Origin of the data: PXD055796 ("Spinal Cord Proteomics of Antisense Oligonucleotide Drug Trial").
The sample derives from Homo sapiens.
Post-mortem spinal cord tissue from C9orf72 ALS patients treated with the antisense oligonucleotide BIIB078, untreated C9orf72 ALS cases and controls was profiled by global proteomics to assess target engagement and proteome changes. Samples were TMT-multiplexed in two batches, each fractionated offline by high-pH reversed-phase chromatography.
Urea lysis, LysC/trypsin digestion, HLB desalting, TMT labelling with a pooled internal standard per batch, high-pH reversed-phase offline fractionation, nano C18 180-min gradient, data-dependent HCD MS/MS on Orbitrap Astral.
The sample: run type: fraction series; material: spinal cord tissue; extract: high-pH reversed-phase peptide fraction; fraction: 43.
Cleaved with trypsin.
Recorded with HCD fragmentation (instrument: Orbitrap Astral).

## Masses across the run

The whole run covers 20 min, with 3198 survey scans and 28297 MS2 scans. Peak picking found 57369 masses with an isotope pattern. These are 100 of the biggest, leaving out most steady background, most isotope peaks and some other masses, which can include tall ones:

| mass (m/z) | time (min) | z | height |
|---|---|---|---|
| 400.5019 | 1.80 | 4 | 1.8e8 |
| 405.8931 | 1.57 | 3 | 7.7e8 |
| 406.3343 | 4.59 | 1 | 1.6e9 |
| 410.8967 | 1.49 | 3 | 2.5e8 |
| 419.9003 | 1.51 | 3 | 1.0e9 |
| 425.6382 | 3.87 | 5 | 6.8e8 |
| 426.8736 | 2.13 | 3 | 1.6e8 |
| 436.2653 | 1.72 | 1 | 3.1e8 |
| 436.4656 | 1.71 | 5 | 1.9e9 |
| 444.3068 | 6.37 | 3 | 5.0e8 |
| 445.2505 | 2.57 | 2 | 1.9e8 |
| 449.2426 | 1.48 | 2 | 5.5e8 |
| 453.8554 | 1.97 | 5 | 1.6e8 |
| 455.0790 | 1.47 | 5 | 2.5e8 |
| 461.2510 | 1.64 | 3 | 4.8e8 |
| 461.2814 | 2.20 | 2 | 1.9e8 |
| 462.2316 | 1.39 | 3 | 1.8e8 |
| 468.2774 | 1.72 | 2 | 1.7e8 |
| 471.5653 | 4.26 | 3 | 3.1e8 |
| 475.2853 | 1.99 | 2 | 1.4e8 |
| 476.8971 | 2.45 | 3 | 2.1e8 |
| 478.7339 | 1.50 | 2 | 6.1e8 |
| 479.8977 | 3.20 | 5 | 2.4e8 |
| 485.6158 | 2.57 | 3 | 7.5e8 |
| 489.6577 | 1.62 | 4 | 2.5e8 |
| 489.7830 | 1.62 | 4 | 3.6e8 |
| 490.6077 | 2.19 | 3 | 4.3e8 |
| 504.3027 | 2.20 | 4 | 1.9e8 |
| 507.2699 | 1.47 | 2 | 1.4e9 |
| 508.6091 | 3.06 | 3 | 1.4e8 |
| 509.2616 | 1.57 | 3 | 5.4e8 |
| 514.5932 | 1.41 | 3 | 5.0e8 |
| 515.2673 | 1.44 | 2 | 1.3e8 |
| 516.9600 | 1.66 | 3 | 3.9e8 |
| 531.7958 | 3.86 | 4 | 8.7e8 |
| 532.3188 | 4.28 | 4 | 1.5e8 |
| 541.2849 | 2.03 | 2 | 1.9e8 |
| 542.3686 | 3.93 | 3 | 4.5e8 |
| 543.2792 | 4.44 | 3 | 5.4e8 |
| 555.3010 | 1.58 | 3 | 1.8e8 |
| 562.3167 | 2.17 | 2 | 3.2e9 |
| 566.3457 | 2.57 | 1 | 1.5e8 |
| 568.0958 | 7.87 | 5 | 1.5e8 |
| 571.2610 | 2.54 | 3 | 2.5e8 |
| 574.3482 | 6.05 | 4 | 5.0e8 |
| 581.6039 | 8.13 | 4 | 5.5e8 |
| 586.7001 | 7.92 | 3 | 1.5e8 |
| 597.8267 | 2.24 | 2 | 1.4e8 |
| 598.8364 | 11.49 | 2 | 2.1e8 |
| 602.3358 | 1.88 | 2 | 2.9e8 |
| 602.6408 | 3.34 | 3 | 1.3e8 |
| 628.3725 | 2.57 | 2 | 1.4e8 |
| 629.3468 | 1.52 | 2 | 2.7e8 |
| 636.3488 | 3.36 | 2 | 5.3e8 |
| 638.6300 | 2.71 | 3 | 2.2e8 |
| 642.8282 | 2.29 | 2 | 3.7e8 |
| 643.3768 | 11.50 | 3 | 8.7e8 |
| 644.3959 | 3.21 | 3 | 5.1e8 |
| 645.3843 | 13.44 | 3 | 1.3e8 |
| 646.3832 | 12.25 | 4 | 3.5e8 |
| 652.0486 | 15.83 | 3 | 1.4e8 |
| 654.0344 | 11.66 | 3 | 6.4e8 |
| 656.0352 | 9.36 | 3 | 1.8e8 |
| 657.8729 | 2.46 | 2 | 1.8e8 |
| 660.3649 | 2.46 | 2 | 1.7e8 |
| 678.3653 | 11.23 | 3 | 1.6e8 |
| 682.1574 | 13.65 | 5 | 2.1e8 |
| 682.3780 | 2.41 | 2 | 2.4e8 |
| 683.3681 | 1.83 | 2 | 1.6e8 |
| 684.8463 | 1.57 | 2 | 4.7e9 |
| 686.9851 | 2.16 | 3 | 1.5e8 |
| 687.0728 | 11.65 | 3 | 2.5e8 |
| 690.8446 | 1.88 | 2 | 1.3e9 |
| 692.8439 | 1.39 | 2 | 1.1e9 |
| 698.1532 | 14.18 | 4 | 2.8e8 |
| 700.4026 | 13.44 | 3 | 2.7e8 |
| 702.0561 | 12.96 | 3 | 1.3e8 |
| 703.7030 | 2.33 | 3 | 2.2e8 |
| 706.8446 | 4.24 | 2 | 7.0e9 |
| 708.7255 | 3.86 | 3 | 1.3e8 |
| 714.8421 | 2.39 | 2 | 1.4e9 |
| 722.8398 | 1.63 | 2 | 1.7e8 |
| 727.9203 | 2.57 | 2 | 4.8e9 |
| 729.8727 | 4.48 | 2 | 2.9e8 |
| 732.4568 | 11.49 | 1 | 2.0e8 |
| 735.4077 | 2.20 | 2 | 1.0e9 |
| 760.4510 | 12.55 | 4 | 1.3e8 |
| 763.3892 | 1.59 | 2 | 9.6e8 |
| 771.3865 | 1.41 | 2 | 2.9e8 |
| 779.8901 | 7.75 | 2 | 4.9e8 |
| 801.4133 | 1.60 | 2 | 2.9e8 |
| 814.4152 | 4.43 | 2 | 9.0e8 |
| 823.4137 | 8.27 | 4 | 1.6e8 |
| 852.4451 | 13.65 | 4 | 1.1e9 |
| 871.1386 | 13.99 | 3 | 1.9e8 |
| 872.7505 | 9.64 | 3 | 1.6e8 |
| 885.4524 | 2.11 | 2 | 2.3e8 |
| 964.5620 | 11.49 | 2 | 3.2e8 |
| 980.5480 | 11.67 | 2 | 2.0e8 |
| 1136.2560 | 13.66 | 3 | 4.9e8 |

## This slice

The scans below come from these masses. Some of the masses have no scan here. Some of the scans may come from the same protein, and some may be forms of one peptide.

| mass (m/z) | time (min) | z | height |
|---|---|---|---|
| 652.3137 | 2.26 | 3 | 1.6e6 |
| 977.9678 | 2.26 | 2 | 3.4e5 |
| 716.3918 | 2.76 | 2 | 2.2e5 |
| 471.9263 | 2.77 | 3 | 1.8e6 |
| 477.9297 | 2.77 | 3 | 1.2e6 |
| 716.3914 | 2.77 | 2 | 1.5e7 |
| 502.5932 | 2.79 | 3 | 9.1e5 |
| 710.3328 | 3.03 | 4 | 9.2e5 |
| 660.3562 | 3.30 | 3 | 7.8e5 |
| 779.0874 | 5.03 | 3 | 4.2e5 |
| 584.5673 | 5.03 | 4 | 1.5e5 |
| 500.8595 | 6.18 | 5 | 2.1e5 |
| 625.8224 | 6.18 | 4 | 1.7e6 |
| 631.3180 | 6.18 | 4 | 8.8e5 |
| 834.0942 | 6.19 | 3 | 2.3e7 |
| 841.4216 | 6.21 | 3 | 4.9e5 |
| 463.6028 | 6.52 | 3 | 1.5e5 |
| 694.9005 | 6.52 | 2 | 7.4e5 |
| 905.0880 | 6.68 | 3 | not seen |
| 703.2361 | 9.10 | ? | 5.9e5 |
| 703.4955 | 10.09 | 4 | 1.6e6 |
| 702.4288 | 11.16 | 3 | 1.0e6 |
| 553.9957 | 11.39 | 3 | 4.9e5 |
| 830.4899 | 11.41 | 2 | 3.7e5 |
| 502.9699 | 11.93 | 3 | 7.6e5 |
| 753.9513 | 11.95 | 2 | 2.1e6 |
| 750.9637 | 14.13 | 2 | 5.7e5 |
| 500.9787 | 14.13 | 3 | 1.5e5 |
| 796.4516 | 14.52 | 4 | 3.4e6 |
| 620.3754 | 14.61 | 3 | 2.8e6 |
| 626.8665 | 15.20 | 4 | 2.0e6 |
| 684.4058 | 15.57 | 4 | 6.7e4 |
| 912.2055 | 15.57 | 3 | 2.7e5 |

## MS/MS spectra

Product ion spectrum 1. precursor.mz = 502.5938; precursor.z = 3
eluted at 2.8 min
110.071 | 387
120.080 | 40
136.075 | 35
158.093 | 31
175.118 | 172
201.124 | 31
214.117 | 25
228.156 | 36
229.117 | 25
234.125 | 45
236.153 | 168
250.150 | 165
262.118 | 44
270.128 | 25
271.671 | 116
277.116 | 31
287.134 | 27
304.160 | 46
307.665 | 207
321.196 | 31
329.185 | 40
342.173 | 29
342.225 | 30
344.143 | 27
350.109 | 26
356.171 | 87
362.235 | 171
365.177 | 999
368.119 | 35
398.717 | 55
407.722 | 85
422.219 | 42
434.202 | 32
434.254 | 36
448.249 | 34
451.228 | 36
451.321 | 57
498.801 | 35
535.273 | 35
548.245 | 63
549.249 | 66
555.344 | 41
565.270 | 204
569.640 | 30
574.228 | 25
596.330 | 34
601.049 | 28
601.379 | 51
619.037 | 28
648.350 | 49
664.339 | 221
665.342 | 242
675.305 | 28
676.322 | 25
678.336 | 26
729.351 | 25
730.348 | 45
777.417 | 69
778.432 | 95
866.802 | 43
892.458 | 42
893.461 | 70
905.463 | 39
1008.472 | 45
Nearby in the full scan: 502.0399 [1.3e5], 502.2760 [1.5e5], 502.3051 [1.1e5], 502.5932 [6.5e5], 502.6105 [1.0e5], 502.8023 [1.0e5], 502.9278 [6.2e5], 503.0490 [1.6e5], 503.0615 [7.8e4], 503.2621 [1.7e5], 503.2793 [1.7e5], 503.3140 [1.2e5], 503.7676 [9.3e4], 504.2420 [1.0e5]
Likeliest peptide: [TMTpro]-GHDDIVNFER
Confidence: secure
From: Pleckstrin homology domain-containing family A member 7 (PLEKHA7, Q6IQ23)
Labelled peaks:
365.177,b4++
110.071,imm H
664.339,y5
307.665,b3++
565.270,y4
175.118,y1
362.235,b1
250.150,b2++
356.171,b4-H2O++
777.417,y6
548.245,y4-NH3
304.160,y2
262.118,int(NF)
892.458,y7
120.080,imm F
451.228,y3
368.119,int(HDD)
434.202,y3-NH3
158.093,y1-NH3
277.116,int(FE)
201.124,int(DI-CO)
344.143,int(DDI)
287.134,y2-NH3
214.117,int(VN)
729.351,b4
229.117,int(DI)

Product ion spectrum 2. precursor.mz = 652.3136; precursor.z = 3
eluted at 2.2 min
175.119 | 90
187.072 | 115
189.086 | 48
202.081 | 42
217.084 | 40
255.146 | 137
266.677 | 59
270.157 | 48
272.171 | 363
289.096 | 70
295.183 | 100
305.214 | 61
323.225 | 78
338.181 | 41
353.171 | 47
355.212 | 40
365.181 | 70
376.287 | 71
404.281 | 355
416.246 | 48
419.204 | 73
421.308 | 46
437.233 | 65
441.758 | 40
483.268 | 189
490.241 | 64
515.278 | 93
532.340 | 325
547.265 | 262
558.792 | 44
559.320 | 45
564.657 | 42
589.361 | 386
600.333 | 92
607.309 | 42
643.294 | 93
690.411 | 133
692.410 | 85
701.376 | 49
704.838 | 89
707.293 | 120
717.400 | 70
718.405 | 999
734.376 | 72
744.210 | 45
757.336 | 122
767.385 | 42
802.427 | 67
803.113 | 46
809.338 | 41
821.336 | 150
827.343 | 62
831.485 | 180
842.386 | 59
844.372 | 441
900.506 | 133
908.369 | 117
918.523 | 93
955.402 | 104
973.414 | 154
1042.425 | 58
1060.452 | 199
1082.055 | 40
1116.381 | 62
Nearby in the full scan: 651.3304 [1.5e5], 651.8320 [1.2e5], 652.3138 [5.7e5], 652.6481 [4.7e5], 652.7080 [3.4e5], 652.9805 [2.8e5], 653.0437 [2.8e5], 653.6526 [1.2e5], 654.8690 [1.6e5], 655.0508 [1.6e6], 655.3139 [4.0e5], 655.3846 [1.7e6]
Likeliest peptide: [TMTpro]-VQGELSESNC[Carbamidomethyl]GAM[Oxidation]PR
Confidence: secure
From: Contactin-associated protein 1 (CNTNAP1, P78357)
Labelled peaks:
718.405,b4
844.372,y8-CH4SO
589.361,b3
272.171,y2
404.281,b1
532.340,b2
547.265,y5
483.268,y5-CH4SO
831.485,b5
973.414,y9-CH4SO
821.336,y7
255.146,y2-NH3
900.506,b6-H2O
690.411,a4
757.336,y7-CH4SO
707.293,y6
908.369,y8
187.072,int(GE)
643.294,y6-CH4SO
918.523,b6
175.119,y1
419.204,y3
376.287,a1
289.096,int(C[Carbamidomethyl]GA)
490.241,y4
305.214,intact tag
701.376,b4-NH3
202.081,int(SN)

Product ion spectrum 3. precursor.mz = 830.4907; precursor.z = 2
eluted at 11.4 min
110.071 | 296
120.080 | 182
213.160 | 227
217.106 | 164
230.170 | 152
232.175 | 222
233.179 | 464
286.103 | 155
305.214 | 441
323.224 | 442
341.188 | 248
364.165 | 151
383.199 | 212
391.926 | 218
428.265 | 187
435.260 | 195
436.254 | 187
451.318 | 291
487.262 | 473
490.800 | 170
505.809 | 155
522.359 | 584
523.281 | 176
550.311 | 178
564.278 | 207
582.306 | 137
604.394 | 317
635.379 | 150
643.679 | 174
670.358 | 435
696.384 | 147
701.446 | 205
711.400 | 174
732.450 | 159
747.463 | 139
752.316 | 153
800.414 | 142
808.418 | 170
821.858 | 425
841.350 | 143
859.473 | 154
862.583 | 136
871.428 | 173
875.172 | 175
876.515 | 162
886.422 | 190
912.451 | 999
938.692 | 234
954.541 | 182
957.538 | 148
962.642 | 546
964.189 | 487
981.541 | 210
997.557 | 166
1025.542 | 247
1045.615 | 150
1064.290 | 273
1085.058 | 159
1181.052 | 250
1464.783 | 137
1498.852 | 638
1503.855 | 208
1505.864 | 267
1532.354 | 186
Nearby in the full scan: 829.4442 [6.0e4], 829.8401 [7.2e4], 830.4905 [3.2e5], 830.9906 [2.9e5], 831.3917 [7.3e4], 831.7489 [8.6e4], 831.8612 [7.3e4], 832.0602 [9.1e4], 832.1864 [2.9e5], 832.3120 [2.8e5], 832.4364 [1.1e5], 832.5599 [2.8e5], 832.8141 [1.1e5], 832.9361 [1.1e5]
Likeliest peptide: [TMTpro]-MSFQNLLAK[TMTpro]
Confidence: secure
From: AP-3 complex subunit delta-1 (AP3D1, O14617)
Labelled peaks:
912.451,b5
522.359,y2
305.214,intact tag
670.358,b3
451.318,y1
1025.542,b6
436.254,b1
120.080,imm F
523.281,b2
862.583,y5

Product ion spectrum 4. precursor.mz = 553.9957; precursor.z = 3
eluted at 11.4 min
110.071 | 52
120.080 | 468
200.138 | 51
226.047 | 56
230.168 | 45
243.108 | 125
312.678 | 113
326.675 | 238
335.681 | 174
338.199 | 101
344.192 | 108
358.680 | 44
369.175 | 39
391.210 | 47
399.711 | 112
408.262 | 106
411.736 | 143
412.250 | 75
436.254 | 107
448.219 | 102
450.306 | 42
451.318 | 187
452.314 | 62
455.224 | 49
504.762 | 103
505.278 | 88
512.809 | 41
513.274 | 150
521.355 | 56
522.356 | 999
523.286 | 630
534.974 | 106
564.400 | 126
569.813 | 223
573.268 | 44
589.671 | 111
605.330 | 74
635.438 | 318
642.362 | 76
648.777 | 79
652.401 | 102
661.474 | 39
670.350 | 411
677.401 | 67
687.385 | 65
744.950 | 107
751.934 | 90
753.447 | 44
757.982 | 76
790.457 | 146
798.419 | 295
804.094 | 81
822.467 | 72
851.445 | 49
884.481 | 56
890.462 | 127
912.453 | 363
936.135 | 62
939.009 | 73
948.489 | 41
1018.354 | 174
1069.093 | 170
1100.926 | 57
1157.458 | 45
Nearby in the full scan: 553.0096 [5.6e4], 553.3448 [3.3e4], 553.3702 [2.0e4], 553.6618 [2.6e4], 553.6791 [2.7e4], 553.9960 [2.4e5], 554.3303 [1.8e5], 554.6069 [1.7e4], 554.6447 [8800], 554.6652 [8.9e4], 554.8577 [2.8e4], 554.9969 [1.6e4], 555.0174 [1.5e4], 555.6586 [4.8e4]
Same neutral mass as scan 3, at another charge and at about the same time. Shared peaks include scan 3's b1, b2, b3, b5, y1 and y2.
Likeliest peptide: [TMTpro]-MSFQNLLAK[TMTpro]
Confidence: secure
From: AP-3 complex subunit delta-1 (AP3D1, O14617)
Labelled peaks:
522.356,y2
523.286,b2
120.080,imm F
670.350,b3
912.453,b5
635.438,y3
798.419,b4
451.318,y1
243.108,int(QN)
436.254,b1
408.262,a1
505.278,b2-H2O
642.362,a3

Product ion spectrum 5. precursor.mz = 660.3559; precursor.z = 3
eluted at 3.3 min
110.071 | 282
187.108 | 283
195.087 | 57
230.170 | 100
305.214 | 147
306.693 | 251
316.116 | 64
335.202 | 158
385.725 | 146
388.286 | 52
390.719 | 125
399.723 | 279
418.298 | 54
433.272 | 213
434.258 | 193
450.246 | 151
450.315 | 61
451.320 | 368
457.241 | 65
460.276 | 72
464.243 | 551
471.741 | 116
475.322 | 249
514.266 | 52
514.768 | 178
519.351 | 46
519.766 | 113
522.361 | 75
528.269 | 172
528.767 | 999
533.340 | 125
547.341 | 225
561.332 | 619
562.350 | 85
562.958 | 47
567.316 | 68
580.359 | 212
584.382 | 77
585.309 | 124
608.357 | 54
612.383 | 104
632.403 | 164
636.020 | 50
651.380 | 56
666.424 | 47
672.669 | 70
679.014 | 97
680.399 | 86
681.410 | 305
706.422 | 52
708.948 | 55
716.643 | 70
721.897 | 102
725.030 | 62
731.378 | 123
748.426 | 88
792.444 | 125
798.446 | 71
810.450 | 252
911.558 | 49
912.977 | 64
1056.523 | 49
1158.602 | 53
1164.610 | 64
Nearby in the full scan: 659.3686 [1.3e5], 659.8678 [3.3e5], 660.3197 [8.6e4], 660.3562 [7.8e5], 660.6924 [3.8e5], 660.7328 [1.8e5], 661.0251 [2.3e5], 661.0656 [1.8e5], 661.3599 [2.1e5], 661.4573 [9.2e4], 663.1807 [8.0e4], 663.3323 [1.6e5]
Likeliest peptide: [TMTpro]-LGHGEEELETEK[TMTpro]
Confidence: secure
From: RNA helicase aquarius (AQR, O60306)
Labelled peaks:
528.767,b7++
464.243,b6++
451.320,y1
681.410,y3
110.071,imm H
399.723,b5++
810.450,y4
306.693,b3++
475.322,b2
580.359,y2
335.202,b4++
305.214,intact tag
390.719,b5-H2O++
792.444,y4-H2O
585.309,b8++
519.766,b7-H2O++
612.383,b3
562.350,y2-H2O
584.382,a3
798.446,b5
316.116,int(GEE)
1164.610,y7-NH3
195.087,int(GH)
651.380,b4-H2O
418.298,b1
1056.523,b7

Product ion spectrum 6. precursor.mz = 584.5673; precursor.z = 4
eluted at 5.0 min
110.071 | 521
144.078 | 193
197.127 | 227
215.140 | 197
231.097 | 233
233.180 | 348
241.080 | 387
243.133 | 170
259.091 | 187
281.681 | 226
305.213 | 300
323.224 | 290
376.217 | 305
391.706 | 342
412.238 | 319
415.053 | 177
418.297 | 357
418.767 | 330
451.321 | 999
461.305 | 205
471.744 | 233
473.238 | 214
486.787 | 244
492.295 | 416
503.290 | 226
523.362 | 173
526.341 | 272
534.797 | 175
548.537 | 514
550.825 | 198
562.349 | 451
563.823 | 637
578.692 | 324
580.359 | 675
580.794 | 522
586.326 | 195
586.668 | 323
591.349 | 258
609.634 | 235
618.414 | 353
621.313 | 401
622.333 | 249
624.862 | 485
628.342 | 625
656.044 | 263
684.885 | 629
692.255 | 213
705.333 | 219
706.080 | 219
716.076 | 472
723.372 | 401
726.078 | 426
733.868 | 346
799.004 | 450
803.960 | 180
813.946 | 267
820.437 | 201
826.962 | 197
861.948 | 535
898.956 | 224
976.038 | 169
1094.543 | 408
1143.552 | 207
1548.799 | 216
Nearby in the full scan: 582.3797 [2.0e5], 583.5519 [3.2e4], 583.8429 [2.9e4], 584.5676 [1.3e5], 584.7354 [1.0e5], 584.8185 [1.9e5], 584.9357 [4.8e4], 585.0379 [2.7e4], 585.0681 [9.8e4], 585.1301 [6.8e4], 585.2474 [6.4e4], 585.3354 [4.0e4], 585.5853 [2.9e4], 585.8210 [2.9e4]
Likeliest peptide: [TMTpro]-EMK[TMTpro]EELEEEEK[TMTpro]
Confidence: secure
From: Rhomboid-related protein 2 (RHBDL2, Q9NX52)
Labelled peaks:
451.321,y1
580.359,y2
563.823,b4++
684.885,b6++
628.342,b5++
562.349,y2-H2O
305.213,intact tag
281.681,y2-H2O++
820.437,y4-H2O

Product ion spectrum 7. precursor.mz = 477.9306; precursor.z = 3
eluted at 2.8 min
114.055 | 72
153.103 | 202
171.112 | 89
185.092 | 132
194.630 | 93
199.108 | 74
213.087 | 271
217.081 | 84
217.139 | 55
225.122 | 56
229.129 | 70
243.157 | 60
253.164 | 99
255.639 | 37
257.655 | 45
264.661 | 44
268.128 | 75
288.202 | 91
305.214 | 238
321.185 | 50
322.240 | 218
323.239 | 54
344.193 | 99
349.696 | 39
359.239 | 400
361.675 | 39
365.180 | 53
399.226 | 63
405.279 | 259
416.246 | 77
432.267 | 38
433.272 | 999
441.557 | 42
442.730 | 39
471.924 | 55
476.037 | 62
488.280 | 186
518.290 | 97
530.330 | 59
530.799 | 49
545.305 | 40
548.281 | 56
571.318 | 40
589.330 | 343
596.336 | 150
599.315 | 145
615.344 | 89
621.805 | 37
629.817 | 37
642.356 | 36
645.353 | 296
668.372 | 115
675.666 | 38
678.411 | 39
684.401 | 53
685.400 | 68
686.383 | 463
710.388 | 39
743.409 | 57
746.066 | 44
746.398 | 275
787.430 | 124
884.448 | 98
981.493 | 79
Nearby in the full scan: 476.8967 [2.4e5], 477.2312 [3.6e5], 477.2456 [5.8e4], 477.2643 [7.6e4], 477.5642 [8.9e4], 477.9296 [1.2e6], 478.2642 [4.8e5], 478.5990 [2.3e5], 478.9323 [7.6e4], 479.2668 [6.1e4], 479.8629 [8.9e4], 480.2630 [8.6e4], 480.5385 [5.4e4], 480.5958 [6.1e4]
Likeliest peptide: [TMTpro]-QPDTPTELRA
Confidence: secure
From: Maleylacetoacetate isomerase (GSTZ1, O43708)
Labelled peaks:
433.272,b1
686.383,y6
359.239,y3
589.330,y5
645.353,b3
746.398,b4
213.087,int(PD)
405.279,a1
305.214,intact tag
488.280,y4
185.092,int(PD-CO)
787.430,y7
668.372,y6-H2O
884.448,y8-H2O
171.112,int(TP-CO)
217.081,int(DT)
981.493,y9-H2O
199.108,int(TP)
229.129,y2-NH3
530.330,b2
471.924,prec-H2O+++
571.318,y5-H2O
442.730,y8-H2O++

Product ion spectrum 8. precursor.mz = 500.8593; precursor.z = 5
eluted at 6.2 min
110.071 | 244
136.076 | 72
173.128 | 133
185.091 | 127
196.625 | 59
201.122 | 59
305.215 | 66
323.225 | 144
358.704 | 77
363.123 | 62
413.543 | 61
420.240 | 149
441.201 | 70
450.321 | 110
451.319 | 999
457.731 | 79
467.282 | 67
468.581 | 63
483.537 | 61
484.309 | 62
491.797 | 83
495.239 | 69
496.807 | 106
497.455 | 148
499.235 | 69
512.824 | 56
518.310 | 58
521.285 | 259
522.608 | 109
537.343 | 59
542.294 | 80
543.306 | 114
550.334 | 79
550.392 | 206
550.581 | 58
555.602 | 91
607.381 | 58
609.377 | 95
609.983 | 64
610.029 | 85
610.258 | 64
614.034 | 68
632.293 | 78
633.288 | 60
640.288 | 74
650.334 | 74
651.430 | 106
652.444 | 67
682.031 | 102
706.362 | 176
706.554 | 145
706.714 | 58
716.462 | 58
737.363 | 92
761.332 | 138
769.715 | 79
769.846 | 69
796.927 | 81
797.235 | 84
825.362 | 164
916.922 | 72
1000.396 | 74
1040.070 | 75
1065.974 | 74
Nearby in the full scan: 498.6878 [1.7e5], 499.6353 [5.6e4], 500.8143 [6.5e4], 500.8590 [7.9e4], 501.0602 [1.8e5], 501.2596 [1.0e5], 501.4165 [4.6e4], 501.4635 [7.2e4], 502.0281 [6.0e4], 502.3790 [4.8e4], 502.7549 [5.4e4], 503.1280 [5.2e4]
Likeliest peptide: [TMTpro]-DTEEEDFHVDQVTTVK[TMTpro]
Confidence: secure
From: Alpha-1-antitrypsin (SERPINA1, P01009)
Labelled peaks:
451.319,y1
521.285,b2
110.071,imm H
550.392,y2
825.362,b11++
420.240,b1
497.455,prec-NH3^5
761.332,b10++
651.430,y3
796.927,y11++
650.334,b3
305.215,intact tag

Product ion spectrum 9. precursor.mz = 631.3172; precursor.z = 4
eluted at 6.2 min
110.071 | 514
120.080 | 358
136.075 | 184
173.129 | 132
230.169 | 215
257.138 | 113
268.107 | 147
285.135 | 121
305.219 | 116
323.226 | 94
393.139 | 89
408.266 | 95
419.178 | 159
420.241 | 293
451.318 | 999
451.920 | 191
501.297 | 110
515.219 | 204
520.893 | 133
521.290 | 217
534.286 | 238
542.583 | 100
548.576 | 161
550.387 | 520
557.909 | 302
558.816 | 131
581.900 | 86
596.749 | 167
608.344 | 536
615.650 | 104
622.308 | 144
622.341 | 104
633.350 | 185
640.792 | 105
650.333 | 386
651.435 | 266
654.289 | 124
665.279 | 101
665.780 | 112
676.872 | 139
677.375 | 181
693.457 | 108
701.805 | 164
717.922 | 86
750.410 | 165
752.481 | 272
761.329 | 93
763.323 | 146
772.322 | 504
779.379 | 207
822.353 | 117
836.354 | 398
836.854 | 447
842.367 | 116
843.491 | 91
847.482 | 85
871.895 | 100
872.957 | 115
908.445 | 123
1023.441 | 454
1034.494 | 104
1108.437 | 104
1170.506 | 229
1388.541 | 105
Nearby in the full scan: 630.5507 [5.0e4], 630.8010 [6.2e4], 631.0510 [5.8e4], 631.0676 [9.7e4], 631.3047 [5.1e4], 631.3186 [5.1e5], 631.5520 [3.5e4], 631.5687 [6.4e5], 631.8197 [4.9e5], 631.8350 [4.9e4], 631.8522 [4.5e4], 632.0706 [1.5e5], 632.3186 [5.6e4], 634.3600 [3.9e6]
Compared with scan 8, this peptide measures about 21.98 Da heavier. The peaks in common include that scan's b1, b2, b3, y1, y2 and y3. Moved by the same mass, divided by the ion's charge: scan 8's b10++ to 772.322, b11++ to 836.354.
Likeliest peptide: [TMTpro]-DTEEEDFHVDQVTTVK[TMTpro] with a sodium ion in place of a proton (+21.982 Da) (unlocalised)
Confidence: probable
From: Alpha-1-antitrypsin (SERPINA1, P01009)
Labelled peaks:
451.318,y1
608.344,y8++
550.387,y2
110.071,imm H
772.322,b10++
1023.441,b6
836.854,b11++ 13C
836.354,b11++
650.333,b3
120.080,imm F
420.241,b1
752.481,y4
651.435,y3
1170.506,b7
521.290,b2
779.379,b4
677.375,y9++ 13C
750.410,y10++
763.323,b10-H2O++
676.872,y9++
558.816,y7++
654.289,b8++
285.135,int(FH)
257.138,int(FH-CO)
622.341,a3

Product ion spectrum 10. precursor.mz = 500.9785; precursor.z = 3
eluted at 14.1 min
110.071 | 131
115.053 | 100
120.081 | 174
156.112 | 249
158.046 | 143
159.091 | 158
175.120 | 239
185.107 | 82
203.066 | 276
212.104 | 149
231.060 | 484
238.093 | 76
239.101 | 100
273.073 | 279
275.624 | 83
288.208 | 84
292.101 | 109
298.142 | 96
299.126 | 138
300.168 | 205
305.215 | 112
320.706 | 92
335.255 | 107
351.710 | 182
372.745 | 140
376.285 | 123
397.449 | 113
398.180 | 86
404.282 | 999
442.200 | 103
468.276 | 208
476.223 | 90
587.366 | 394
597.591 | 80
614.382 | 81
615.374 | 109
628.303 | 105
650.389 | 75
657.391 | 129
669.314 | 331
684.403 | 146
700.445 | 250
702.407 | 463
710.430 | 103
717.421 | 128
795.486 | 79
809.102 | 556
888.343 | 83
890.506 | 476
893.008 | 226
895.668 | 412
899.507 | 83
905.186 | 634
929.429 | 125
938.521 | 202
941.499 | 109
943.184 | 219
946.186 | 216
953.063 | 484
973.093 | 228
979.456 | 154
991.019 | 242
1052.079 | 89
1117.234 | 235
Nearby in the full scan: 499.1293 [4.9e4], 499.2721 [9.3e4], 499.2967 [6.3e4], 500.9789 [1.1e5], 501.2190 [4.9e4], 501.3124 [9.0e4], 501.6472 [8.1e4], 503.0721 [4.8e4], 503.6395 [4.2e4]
Likeliest peptide: [TMTpro]-VPNSVLWLLR
Confidence: secure
From: UDP-N-acetylglucosamine--peptide N-acetylglucosaminyltransferase 110 kDa subunit (OGT, O15294)
Labelled peaks:
404.282,b1
702.407,b4
587.366,y4
700.445,y5
175.120,y1
159.091,imm W
684.403,b4-H2O
376.285,a1
305.215,intact tag
615.374,b3
288.208,y2

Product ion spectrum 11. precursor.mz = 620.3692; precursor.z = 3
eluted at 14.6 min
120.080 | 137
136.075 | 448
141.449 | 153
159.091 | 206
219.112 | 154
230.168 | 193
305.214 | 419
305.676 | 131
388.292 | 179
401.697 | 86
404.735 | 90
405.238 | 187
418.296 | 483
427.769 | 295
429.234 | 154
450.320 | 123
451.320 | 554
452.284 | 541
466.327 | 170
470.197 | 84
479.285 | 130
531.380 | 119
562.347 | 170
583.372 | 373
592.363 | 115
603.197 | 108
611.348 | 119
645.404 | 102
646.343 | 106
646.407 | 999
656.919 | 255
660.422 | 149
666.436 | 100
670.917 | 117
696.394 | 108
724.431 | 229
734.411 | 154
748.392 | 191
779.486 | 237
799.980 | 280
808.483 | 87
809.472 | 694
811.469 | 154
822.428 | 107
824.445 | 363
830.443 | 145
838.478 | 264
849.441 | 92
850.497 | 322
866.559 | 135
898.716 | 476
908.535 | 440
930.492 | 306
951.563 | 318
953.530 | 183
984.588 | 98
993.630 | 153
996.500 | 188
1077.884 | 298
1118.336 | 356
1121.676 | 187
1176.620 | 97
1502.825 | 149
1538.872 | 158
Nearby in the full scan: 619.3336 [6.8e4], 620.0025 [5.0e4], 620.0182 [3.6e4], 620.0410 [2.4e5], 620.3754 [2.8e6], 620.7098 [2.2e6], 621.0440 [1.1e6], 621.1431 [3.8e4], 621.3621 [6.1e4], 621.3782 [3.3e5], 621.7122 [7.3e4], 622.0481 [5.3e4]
Likeliest peptide: [TMTpro]-ILDYVINLC[Carbamidomethyl]K[TMTpro]
Confidence: secure
From: F-box only protein 36 (FBXO36, Q8NEA4)
Labelled peaks:
646.407,b3
809.472,b4
451.320,y1
418.296,b1
136.075,imm Y
908.535,b5
305.214,intact tag
951.563,y5
838.478,y4
724.431,y3
611.348,y2
531.380,b2

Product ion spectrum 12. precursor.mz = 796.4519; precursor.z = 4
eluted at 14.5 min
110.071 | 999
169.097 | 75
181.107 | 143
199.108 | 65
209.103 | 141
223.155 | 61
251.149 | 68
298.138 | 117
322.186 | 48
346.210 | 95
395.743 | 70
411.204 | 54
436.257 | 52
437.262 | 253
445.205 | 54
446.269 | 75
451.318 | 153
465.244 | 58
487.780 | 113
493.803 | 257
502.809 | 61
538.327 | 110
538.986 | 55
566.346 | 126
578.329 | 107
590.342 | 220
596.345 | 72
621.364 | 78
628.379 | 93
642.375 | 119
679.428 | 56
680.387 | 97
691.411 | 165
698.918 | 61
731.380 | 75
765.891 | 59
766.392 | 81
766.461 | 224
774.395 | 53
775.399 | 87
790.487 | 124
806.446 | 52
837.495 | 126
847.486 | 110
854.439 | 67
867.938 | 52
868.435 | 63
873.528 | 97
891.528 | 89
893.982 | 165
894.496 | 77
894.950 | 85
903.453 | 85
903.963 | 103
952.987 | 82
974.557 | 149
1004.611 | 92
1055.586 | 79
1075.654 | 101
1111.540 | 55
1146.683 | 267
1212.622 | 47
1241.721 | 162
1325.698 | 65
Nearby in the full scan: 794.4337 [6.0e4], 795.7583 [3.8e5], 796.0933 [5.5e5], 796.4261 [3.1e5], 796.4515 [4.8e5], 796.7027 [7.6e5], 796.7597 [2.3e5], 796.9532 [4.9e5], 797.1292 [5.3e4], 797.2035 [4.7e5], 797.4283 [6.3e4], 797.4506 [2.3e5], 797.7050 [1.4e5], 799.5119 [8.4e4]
Likeliest peptide: [TMTpro]-C[Carbamidomethyl]LLVTLAAHLPAEFTPAVHASLDK[TMTpro]
Confidence: secure
From: Hemoglobin subunit alpha (HBA1, P69905) (or a close relative)
Labelled peaks:
110.071,imm H
1146.683,b8
766.461,y4
893.982,y14++
691.411,b3
1241.721,y9
451.318,y1
974.557,y6
181.107,int(AH-CO)
209.103,int(AH)
566.346,y2
837.495,y5
790.487,b4
642.375,b9++
298.138,int(PAE)
487.780,y6++
847.486,b13++
578.329,b2
1075.654,b7
680.387,y23++++
1004.611,b6
891.528,b5
1055.586,b17++
621.364,y9++
169.097,int(PA)
251.149,int(HL)
199.108,int(TP)
223.155,int(HL-CO)
698.918,b10++
465.244,b1
679.428,y3
445.205,int(PAEF)
806.446,b20+++
322.186,int(AHL)

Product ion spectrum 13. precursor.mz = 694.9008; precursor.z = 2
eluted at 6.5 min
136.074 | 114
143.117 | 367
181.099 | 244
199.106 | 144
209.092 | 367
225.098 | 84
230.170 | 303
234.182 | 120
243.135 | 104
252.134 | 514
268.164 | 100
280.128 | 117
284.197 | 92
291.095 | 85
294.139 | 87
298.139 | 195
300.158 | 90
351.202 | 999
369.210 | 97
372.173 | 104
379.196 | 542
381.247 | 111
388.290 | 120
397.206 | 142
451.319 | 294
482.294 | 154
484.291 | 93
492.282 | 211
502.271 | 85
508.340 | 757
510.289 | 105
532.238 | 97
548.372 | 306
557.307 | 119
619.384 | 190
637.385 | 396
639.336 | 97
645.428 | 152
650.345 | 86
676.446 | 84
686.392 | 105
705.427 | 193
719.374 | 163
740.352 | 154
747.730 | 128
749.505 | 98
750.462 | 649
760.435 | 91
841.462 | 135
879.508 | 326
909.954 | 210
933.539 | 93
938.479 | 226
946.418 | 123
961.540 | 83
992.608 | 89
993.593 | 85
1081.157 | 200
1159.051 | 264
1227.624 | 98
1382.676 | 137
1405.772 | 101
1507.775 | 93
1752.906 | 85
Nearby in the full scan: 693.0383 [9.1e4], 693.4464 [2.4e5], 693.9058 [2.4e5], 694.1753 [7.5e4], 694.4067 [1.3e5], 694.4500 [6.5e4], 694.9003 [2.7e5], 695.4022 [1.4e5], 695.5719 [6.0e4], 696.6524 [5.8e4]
Likeliest peptide: EPAVLELEGK[TMTpro]
Confidence: secure
From: Adenylyl cyclase-associated protein 1 (CAP1, Q01518)
Labelled peaks:
508.340,y2
750.462,y4
379.196,b4-H2O
637.385,y3
209.092,b2-H2O
879.508,y5
451.319,y1
938.479,b9
492.282,b5-H2O
298.139,b3
482.294,a5
199.106,a2
397.206,b4
280.128,b3-H2O
381.247,int(PAVL)
510.289,b5
686.392,prec-NH3++
372.173,int(ELE)
268.164,int(PAV)
369.210,a4
639.336,b6
284.197,int(AVL)
992.608,y6

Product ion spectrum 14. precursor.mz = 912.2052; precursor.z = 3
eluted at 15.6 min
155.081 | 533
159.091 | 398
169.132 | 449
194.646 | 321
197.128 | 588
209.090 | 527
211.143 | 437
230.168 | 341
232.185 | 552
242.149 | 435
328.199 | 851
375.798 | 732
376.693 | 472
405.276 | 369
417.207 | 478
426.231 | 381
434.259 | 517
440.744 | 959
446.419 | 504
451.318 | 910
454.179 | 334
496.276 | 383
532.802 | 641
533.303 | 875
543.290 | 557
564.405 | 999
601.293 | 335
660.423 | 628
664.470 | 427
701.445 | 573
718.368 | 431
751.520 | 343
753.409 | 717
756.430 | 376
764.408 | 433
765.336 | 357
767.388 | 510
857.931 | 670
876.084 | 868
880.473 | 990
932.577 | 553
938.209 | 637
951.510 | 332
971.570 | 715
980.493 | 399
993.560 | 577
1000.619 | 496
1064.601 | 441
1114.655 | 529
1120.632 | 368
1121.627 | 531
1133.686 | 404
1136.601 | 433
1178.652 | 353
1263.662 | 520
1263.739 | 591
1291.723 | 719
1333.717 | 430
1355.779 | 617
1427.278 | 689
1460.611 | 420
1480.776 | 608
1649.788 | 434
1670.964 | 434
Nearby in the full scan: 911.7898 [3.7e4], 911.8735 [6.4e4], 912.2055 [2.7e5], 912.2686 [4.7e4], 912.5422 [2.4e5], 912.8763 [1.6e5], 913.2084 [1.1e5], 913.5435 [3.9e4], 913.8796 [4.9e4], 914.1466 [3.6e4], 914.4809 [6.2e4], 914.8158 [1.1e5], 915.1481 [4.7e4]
Likeliest peptide: [TMTpro]-M[Oxidation]ISDLIAGGIQPLQNLSVLK[TMTpro]
Confidence: probable
From: Maleylacetoacetate isomerase (GSTZ1, O43708)
Labelled peaks:
564.405,y2
880.473,b5
451.318,y1
1291.723,b10
1355.779,b11-CH4SO
993.560,b6
1121.627,b8
767.388,b4
1064.601,b7
1133.686,y19-NH3++
1178.652,b9

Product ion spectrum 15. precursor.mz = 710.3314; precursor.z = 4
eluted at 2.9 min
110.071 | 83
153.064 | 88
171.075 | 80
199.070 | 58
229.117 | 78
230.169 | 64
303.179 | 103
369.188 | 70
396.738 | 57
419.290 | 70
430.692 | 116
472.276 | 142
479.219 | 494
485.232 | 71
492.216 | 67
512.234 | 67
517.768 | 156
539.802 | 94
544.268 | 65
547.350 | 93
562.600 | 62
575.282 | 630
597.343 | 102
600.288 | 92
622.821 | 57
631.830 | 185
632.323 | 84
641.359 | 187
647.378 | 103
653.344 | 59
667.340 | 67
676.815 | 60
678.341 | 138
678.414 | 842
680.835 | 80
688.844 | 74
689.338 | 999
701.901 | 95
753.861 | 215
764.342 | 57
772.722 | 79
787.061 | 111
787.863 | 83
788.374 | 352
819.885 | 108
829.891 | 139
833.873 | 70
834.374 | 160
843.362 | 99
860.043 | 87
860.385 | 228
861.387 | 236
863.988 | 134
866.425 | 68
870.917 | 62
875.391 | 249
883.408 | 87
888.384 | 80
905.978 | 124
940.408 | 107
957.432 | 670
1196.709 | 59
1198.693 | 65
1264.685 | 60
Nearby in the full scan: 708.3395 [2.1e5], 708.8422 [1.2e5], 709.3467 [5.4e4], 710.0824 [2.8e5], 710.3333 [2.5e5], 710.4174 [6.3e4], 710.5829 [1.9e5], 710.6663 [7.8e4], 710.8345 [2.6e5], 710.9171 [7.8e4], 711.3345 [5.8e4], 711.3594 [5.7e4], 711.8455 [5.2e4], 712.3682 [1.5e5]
Likeliest peptide: [TMTpro]-RGEQC[Carbamidomethyl]VDIDEC[Carbamidomethyl]TIPPYC[Carbamidomethyl]HQR selected as M+1
Confidence: secure
From: EGF-containing fibulin-like extracellular matrix protein 1 (EFEMP1, Q12805)
Labelled peaks:
689.338,b9++
957.432,y7
575.282,b7++
479.219,y7++
875.391,b12-H2O++
861.387,y6 13C
860.385,y6
753.861,b10++
631.830,b8++
834.374,b11++ 13C
517.768,b6++
430.692,y6++
940.408,y7-NH3
303.179,y2
647.378,b3
843.362,y6-NH3
110.071,imm H
680.835,b9-NH3++
229.117,int(DI)
833.873,b11++
622.821,b8-H2O++

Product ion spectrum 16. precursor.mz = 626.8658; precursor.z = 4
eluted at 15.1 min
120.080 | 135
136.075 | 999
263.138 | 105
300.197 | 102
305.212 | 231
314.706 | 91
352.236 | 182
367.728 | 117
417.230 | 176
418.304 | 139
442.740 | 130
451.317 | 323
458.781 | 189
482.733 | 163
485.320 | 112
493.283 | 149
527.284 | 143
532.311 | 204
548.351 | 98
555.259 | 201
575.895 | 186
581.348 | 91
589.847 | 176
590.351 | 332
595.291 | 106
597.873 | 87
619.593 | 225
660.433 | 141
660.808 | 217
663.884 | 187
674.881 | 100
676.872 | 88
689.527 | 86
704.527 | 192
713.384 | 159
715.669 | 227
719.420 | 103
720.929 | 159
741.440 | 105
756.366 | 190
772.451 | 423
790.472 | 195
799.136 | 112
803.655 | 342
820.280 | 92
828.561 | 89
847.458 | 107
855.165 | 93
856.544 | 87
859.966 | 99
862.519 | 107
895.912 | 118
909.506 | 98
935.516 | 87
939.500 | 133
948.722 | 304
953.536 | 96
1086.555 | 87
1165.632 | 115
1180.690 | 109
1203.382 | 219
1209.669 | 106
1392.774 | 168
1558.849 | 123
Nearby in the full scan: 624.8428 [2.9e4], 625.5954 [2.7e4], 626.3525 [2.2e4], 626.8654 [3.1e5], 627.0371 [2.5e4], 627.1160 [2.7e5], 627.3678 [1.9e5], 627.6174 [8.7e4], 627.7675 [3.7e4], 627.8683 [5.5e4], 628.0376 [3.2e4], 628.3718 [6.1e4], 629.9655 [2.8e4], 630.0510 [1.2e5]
Likeliest peptide: [TMTpro]-LGDLSYLIYVFPDRPK[TMTpro]
Confidence: probable
From: Signal transducer and activator of transcription 5A (STAT5A, P42229)
Labelled peaks:
136.075,imm Y
772.451,b5-H2O
590.351,b3
451.317,y1
532.311,y6++
790.472,b5
458.781,y5++
418.304,b1
120.080,imm F
953.536,b6
935.516,b6-H2O

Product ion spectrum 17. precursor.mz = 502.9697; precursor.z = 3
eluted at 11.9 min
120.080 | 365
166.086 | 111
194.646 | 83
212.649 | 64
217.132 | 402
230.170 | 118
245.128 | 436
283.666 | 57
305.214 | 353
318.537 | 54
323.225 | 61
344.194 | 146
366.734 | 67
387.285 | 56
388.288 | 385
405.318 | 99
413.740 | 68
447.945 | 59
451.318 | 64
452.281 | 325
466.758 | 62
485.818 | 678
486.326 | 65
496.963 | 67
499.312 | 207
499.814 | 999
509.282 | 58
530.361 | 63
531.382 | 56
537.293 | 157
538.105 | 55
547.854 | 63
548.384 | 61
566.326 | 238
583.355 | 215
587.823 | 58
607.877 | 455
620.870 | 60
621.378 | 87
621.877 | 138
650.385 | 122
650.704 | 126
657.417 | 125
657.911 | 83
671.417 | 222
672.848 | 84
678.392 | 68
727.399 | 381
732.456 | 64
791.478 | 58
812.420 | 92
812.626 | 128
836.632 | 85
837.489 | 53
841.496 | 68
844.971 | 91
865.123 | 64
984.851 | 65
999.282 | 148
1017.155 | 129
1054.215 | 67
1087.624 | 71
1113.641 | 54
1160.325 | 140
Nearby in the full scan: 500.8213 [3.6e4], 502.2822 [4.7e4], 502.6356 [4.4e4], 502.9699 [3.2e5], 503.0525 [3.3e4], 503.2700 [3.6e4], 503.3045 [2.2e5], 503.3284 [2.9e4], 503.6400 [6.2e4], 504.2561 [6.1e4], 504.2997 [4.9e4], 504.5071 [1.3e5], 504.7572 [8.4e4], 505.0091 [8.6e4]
Likeliest peptide: [TMTpro]-FNK[TMTpro]PFVF
Confidence: probable
From: Alpha-1-antitrypsin (SERPINA1, P01009)
Labelled peaks:
499.814,b3++
120.080,imm F
305.214,intact tag
452.281,b1
566.326,b2
671.417,b6++
344.194,int(PFV)
621.877,b5++
166.086,y1
496.963,prec-H2O+++
509.282,y4

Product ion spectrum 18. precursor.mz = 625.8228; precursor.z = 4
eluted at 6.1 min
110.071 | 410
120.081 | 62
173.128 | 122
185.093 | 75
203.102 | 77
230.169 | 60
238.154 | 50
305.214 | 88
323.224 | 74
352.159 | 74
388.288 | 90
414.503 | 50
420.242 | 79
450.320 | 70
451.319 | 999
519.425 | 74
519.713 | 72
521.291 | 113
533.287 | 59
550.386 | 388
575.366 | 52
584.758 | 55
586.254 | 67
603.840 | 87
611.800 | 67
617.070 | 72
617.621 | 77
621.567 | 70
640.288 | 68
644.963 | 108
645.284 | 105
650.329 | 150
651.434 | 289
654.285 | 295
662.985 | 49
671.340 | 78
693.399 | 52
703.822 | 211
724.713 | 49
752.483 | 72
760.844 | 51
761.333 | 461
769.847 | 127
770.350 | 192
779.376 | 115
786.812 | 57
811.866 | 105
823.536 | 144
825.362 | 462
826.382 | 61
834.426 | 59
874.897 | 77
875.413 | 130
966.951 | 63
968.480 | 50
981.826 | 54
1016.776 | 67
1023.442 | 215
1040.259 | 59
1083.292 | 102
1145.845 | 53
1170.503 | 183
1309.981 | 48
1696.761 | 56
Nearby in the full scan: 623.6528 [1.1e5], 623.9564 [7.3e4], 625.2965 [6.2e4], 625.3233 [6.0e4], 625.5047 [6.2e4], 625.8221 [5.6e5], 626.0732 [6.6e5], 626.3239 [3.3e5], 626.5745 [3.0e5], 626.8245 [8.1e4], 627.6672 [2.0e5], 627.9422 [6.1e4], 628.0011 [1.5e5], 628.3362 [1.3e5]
The same neutral mass as scan 8, in a different charge state and at about the same time. The peaks in common include that scan's b1, b2, b3, b10++, b11++, y1, y2 and y3.
Likeliest peptide: [TMTpro]-DTEEEDFHVDQVTTVK[TMTpro]
Confidence: secure
From: Alpha-1-antitrypsin (SERPINA1, P01009)
Labelled peaks:
451.319,y1
825.362,b11++
761.333,b10++
110.071,imm H
550.386,y2
654.285,b8++
651.434,y3
1023.442,b6
703.822,b9++
1170.503,b7
650.329,b3
779.376,b4
521.291,b2
645.284,b8-H2O++
305.214,intact tag
420.242,b1
874.897,b12++
203.102,int(TT)
185.093,int(TT-H2O)
352.159,int(HVD)
752.483,y4
621.567,prec-NH3++++
966.951,b14-H2O++
120.081,imm F

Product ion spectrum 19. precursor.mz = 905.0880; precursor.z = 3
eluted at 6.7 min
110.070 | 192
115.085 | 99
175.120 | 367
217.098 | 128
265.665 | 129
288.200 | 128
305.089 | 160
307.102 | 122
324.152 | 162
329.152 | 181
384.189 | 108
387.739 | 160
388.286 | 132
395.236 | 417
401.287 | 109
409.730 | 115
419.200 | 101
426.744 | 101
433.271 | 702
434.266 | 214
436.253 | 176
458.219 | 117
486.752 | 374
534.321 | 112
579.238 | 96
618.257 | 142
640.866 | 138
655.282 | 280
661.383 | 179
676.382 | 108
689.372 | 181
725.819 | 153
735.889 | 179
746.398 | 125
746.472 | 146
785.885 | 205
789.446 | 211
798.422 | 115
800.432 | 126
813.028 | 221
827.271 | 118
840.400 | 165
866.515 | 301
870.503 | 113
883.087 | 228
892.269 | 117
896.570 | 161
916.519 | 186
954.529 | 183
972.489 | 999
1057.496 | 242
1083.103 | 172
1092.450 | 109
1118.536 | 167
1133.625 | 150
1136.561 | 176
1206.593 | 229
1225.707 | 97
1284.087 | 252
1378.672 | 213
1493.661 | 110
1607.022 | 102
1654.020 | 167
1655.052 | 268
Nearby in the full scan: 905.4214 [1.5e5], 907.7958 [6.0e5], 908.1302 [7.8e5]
Likeliest peptide: [TMTpro]-GAPEGTVC[Carbamidomethyl]GSDGADYPGEC[Carbamidomethyl]QLLR
Confidence: probable
From: Agrin (AGRN, O00468)
Labelled peaks:
972.489,y8
433.271,b2
486.752,y8++
175.120,y1
916.519,b7
689.372,y5
1118.536,y9-NH3
305.089,int(C[Carbamidomethyl]GS)
288.200,y2
1493.661,y13
1092.450,y20++
401.287,y3

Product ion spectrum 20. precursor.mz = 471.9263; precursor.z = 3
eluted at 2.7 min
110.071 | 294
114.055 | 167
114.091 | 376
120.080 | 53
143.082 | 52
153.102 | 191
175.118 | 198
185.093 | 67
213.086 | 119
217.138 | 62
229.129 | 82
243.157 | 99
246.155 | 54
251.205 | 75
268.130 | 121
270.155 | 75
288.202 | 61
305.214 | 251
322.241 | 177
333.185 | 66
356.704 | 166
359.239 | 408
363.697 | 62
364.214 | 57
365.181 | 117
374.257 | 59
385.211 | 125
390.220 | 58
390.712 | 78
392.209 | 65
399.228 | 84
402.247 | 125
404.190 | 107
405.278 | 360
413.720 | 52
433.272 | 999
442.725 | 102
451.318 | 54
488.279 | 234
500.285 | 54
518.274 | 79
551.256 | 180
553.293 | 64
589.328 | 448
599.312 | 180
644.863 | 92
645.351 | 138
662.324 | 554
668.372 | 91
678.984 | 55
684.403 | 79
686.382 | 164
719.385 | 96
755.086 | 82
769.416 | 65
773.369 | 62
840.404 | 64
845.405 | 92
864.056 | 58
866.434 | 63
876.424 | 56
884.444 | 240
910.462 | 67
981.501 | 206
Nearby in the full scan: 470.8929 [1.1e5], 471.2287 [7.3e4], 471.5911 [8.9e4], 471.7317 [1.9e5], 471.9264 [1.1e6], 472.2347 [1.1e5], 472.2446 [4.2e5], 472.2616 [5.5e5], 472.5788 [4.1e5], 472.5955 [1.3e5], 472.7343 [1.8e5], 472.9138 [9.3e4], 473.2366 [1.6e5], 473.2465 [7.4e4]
Relative to scan 7, the neutral mass is about 18.01 Da lighter. Recurring here: scan 7's b1, b3, y3, y4, y5 and y6. Shifted by that mass: scan 7's y7 to 769.416.
Likeliest peptide: [TMTpro]-QPDT[Dehydrated]PTELRA
Confidence: probable
From: Maleylacetoacetate isomerase (GSTZ1, O43708)
Labelled peaks:
433.272,b1
589.328,y5
359.239,y3
405.278,a1
305.214,intact tag
884.444,y8
488.279,y4
981.501,y9
686.382,y6
645.351,b3
385.211,y7++
213.086,int(PD)
442.725,y8++
668.372,y6-H2O
229.129,y2-NH3
185.093,int(PD-CO)
769.416,y7
866.434,y8-H2O
500.285,int(TELR)
246.155,y2

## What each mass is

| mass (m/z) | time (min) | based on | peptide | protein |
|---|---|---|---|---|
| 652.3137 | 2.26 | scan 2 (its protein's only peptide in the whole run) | [TMTpro]-VQGELSESNC[Carbamidomethyl]GAM[Oxidation]PR | CNTNAP1 (rests on one peptide) |
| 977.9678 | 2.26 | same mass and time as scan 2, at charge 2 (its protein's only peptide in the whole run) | [TMTpro]-VQGELSESNC[Carbamidomethyl]GAM[Oxidation]PR | CNTNAP1 (rests on one peptide) |
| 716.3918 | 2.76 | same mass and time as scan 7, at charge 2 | [TMTpro]-QPDTPTELRA | GSTZ1 |
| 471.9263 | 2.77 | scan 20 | [TMTpro]-QPDT[Dehydrated]PTELRA | GSTZ1 |
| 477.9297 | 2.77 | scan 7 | [TMTpro]-QPDTPTELRA | GSTZ1 |
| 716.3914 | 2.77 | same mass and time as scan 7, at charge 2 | [TMTpro]-QPDTPTELRA | GSTZ1 |
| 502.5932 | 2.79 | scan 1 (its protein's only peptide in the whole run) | [TMTpro]-GHDDIVNFER | PLEKHA7 (rests on one peptide) |
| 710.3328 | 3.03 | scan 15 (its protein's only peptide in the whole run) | [TMTpro]-RGEQC[Carbamidomethyl]VDIDEC[Carbamidomethyl]TIPPYC[Carbamidomethyl]HQR selected as M+1 | EFEMP1 (rests on one peptide) |
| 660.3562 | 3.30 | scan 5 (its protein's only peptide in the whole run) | [TMTpro]-LGHGEEELETEK[TMTpro] | AQR (rests on one peptide) |
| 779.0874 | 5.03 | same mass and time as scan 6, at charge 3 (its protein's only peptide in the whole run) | [TMTpro]-EMK[TMTpro]EELEEEEK[TMTpro] | RHBDL2 (rests on one peptide) |
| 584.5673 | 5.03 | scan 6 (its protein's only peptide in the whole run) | [TMTpro]-EMK[TMTpro]EELEEEEK[TMTpro] | RHBDL2 (rests on one peptide) |
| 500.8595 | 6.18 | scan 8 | [TMTpro]-DTEEEDFHVDQVTTVK[TMTpro] | SERPINA1 |
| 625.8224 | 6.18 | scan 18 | [TMTpro]-DTEEEDFHVDQVTTVK[TMTpro] | SERPINA1 |
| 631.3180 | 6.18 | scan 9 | [TMTpro]-DTEEEDFHVDQVTTVK[TMTpro] + a sodium ion in place of a proton (+21.982 Da) (site open) | SERPINA1 |
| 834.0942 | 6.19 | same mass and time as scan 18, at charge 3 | [TMTpro]-DTEEEDFHVDQVTTVK[TMTpro] | SERPINA1 |
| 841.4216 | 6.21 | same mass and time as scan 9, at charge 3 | [TMTpro]-DTEEEDFHVDQVTTVK[TMTpro] + a sodium ion in place of a proton (+21.982 Da) (site open) | SERPINA1 |
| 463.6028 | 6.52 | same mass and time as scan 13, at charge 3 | EPAVLELEGK[TMTpro] | CAP1 |
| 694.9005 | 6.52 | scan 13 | EPAVLELEGK[TMTpro] | CAP1 |
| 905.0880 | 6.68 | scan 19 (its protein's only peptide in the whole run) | [TMTpro]-GAPEGTVC[Carbamidomethyl]GSDGADYPGEC[Carbamidomethyl]QLLR | AGRN (rests on one peptide) |
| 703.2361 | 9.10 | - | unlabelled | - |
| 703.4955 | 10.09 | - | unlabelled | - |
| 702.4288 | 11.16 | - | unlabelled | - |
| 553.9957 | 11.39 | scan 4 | [TMTpro]-MSFQNLLAK[TMTpro] | AP3D1 |
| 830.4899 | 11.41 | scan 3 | [TMTpro]-MSFQNLLAK[TMTpro] | AP3D1 |
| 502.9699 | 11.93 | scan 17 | [TMTpro]-FNK[TMTpro]PFVF | SERPINA1 |
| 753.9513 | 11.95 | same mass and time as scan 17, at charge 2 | [TMTpro]-FNK[TMTpro]PFVF | SERPINA1 |
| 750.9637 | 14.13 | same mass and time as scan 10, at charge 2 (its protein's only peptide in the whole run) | [TMTpro]-VPNSVLWLLR | OGT (rests on one peptide) |
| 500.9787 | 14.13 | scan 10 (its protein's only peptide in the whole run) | [TMTpro]-VPNSVLWLLR | OGT (rests on one peptide) |
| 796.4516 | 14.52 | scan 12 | [TMTpro]-C[Carbamidomethyl]LLVTLAAHLPAEFTPAVHASLDK[TMTpro] | HBA1 (or a close relative) |
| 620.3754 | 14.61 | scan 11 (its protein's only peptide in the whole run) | [TMTpro]-ILDYVINLC[Carbamidomethyl]K[TMTpro] | FBXO36 (rests on one peptide) |
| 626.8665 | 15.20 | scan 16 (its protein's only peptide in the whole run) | [TMTpro]-LGDLSYLIYVFPDRPK[TMTpro] | STAT5A (rests on one peptide) |
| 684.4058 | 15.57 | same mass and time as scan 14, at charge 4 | [TMTpro]-M[Oxidation]ISDLIAGGIQPLQNLSVLK[TMTpro] | GSTZ1 |
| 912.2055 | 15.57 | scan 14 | [TMTpro]-M[Oxidation]ISDLIAGGIQPLQNLSVLK[TMTpro] | GSTZ1 |

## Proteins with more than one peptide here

- Scans 7, 14 and 20: 2 peptides of Maleylacetoacetate isomerase (GSTZ1, O43708). These scans cover residues 101-120 and 207-216 of its 216 residues.
- Scans 8, 9, 17 and 18: 2 peptides of Alpha-1-antitrypsin (SERPINA1, P01009). These scans cover residues 226-241 and 390-396 of its 418 residues.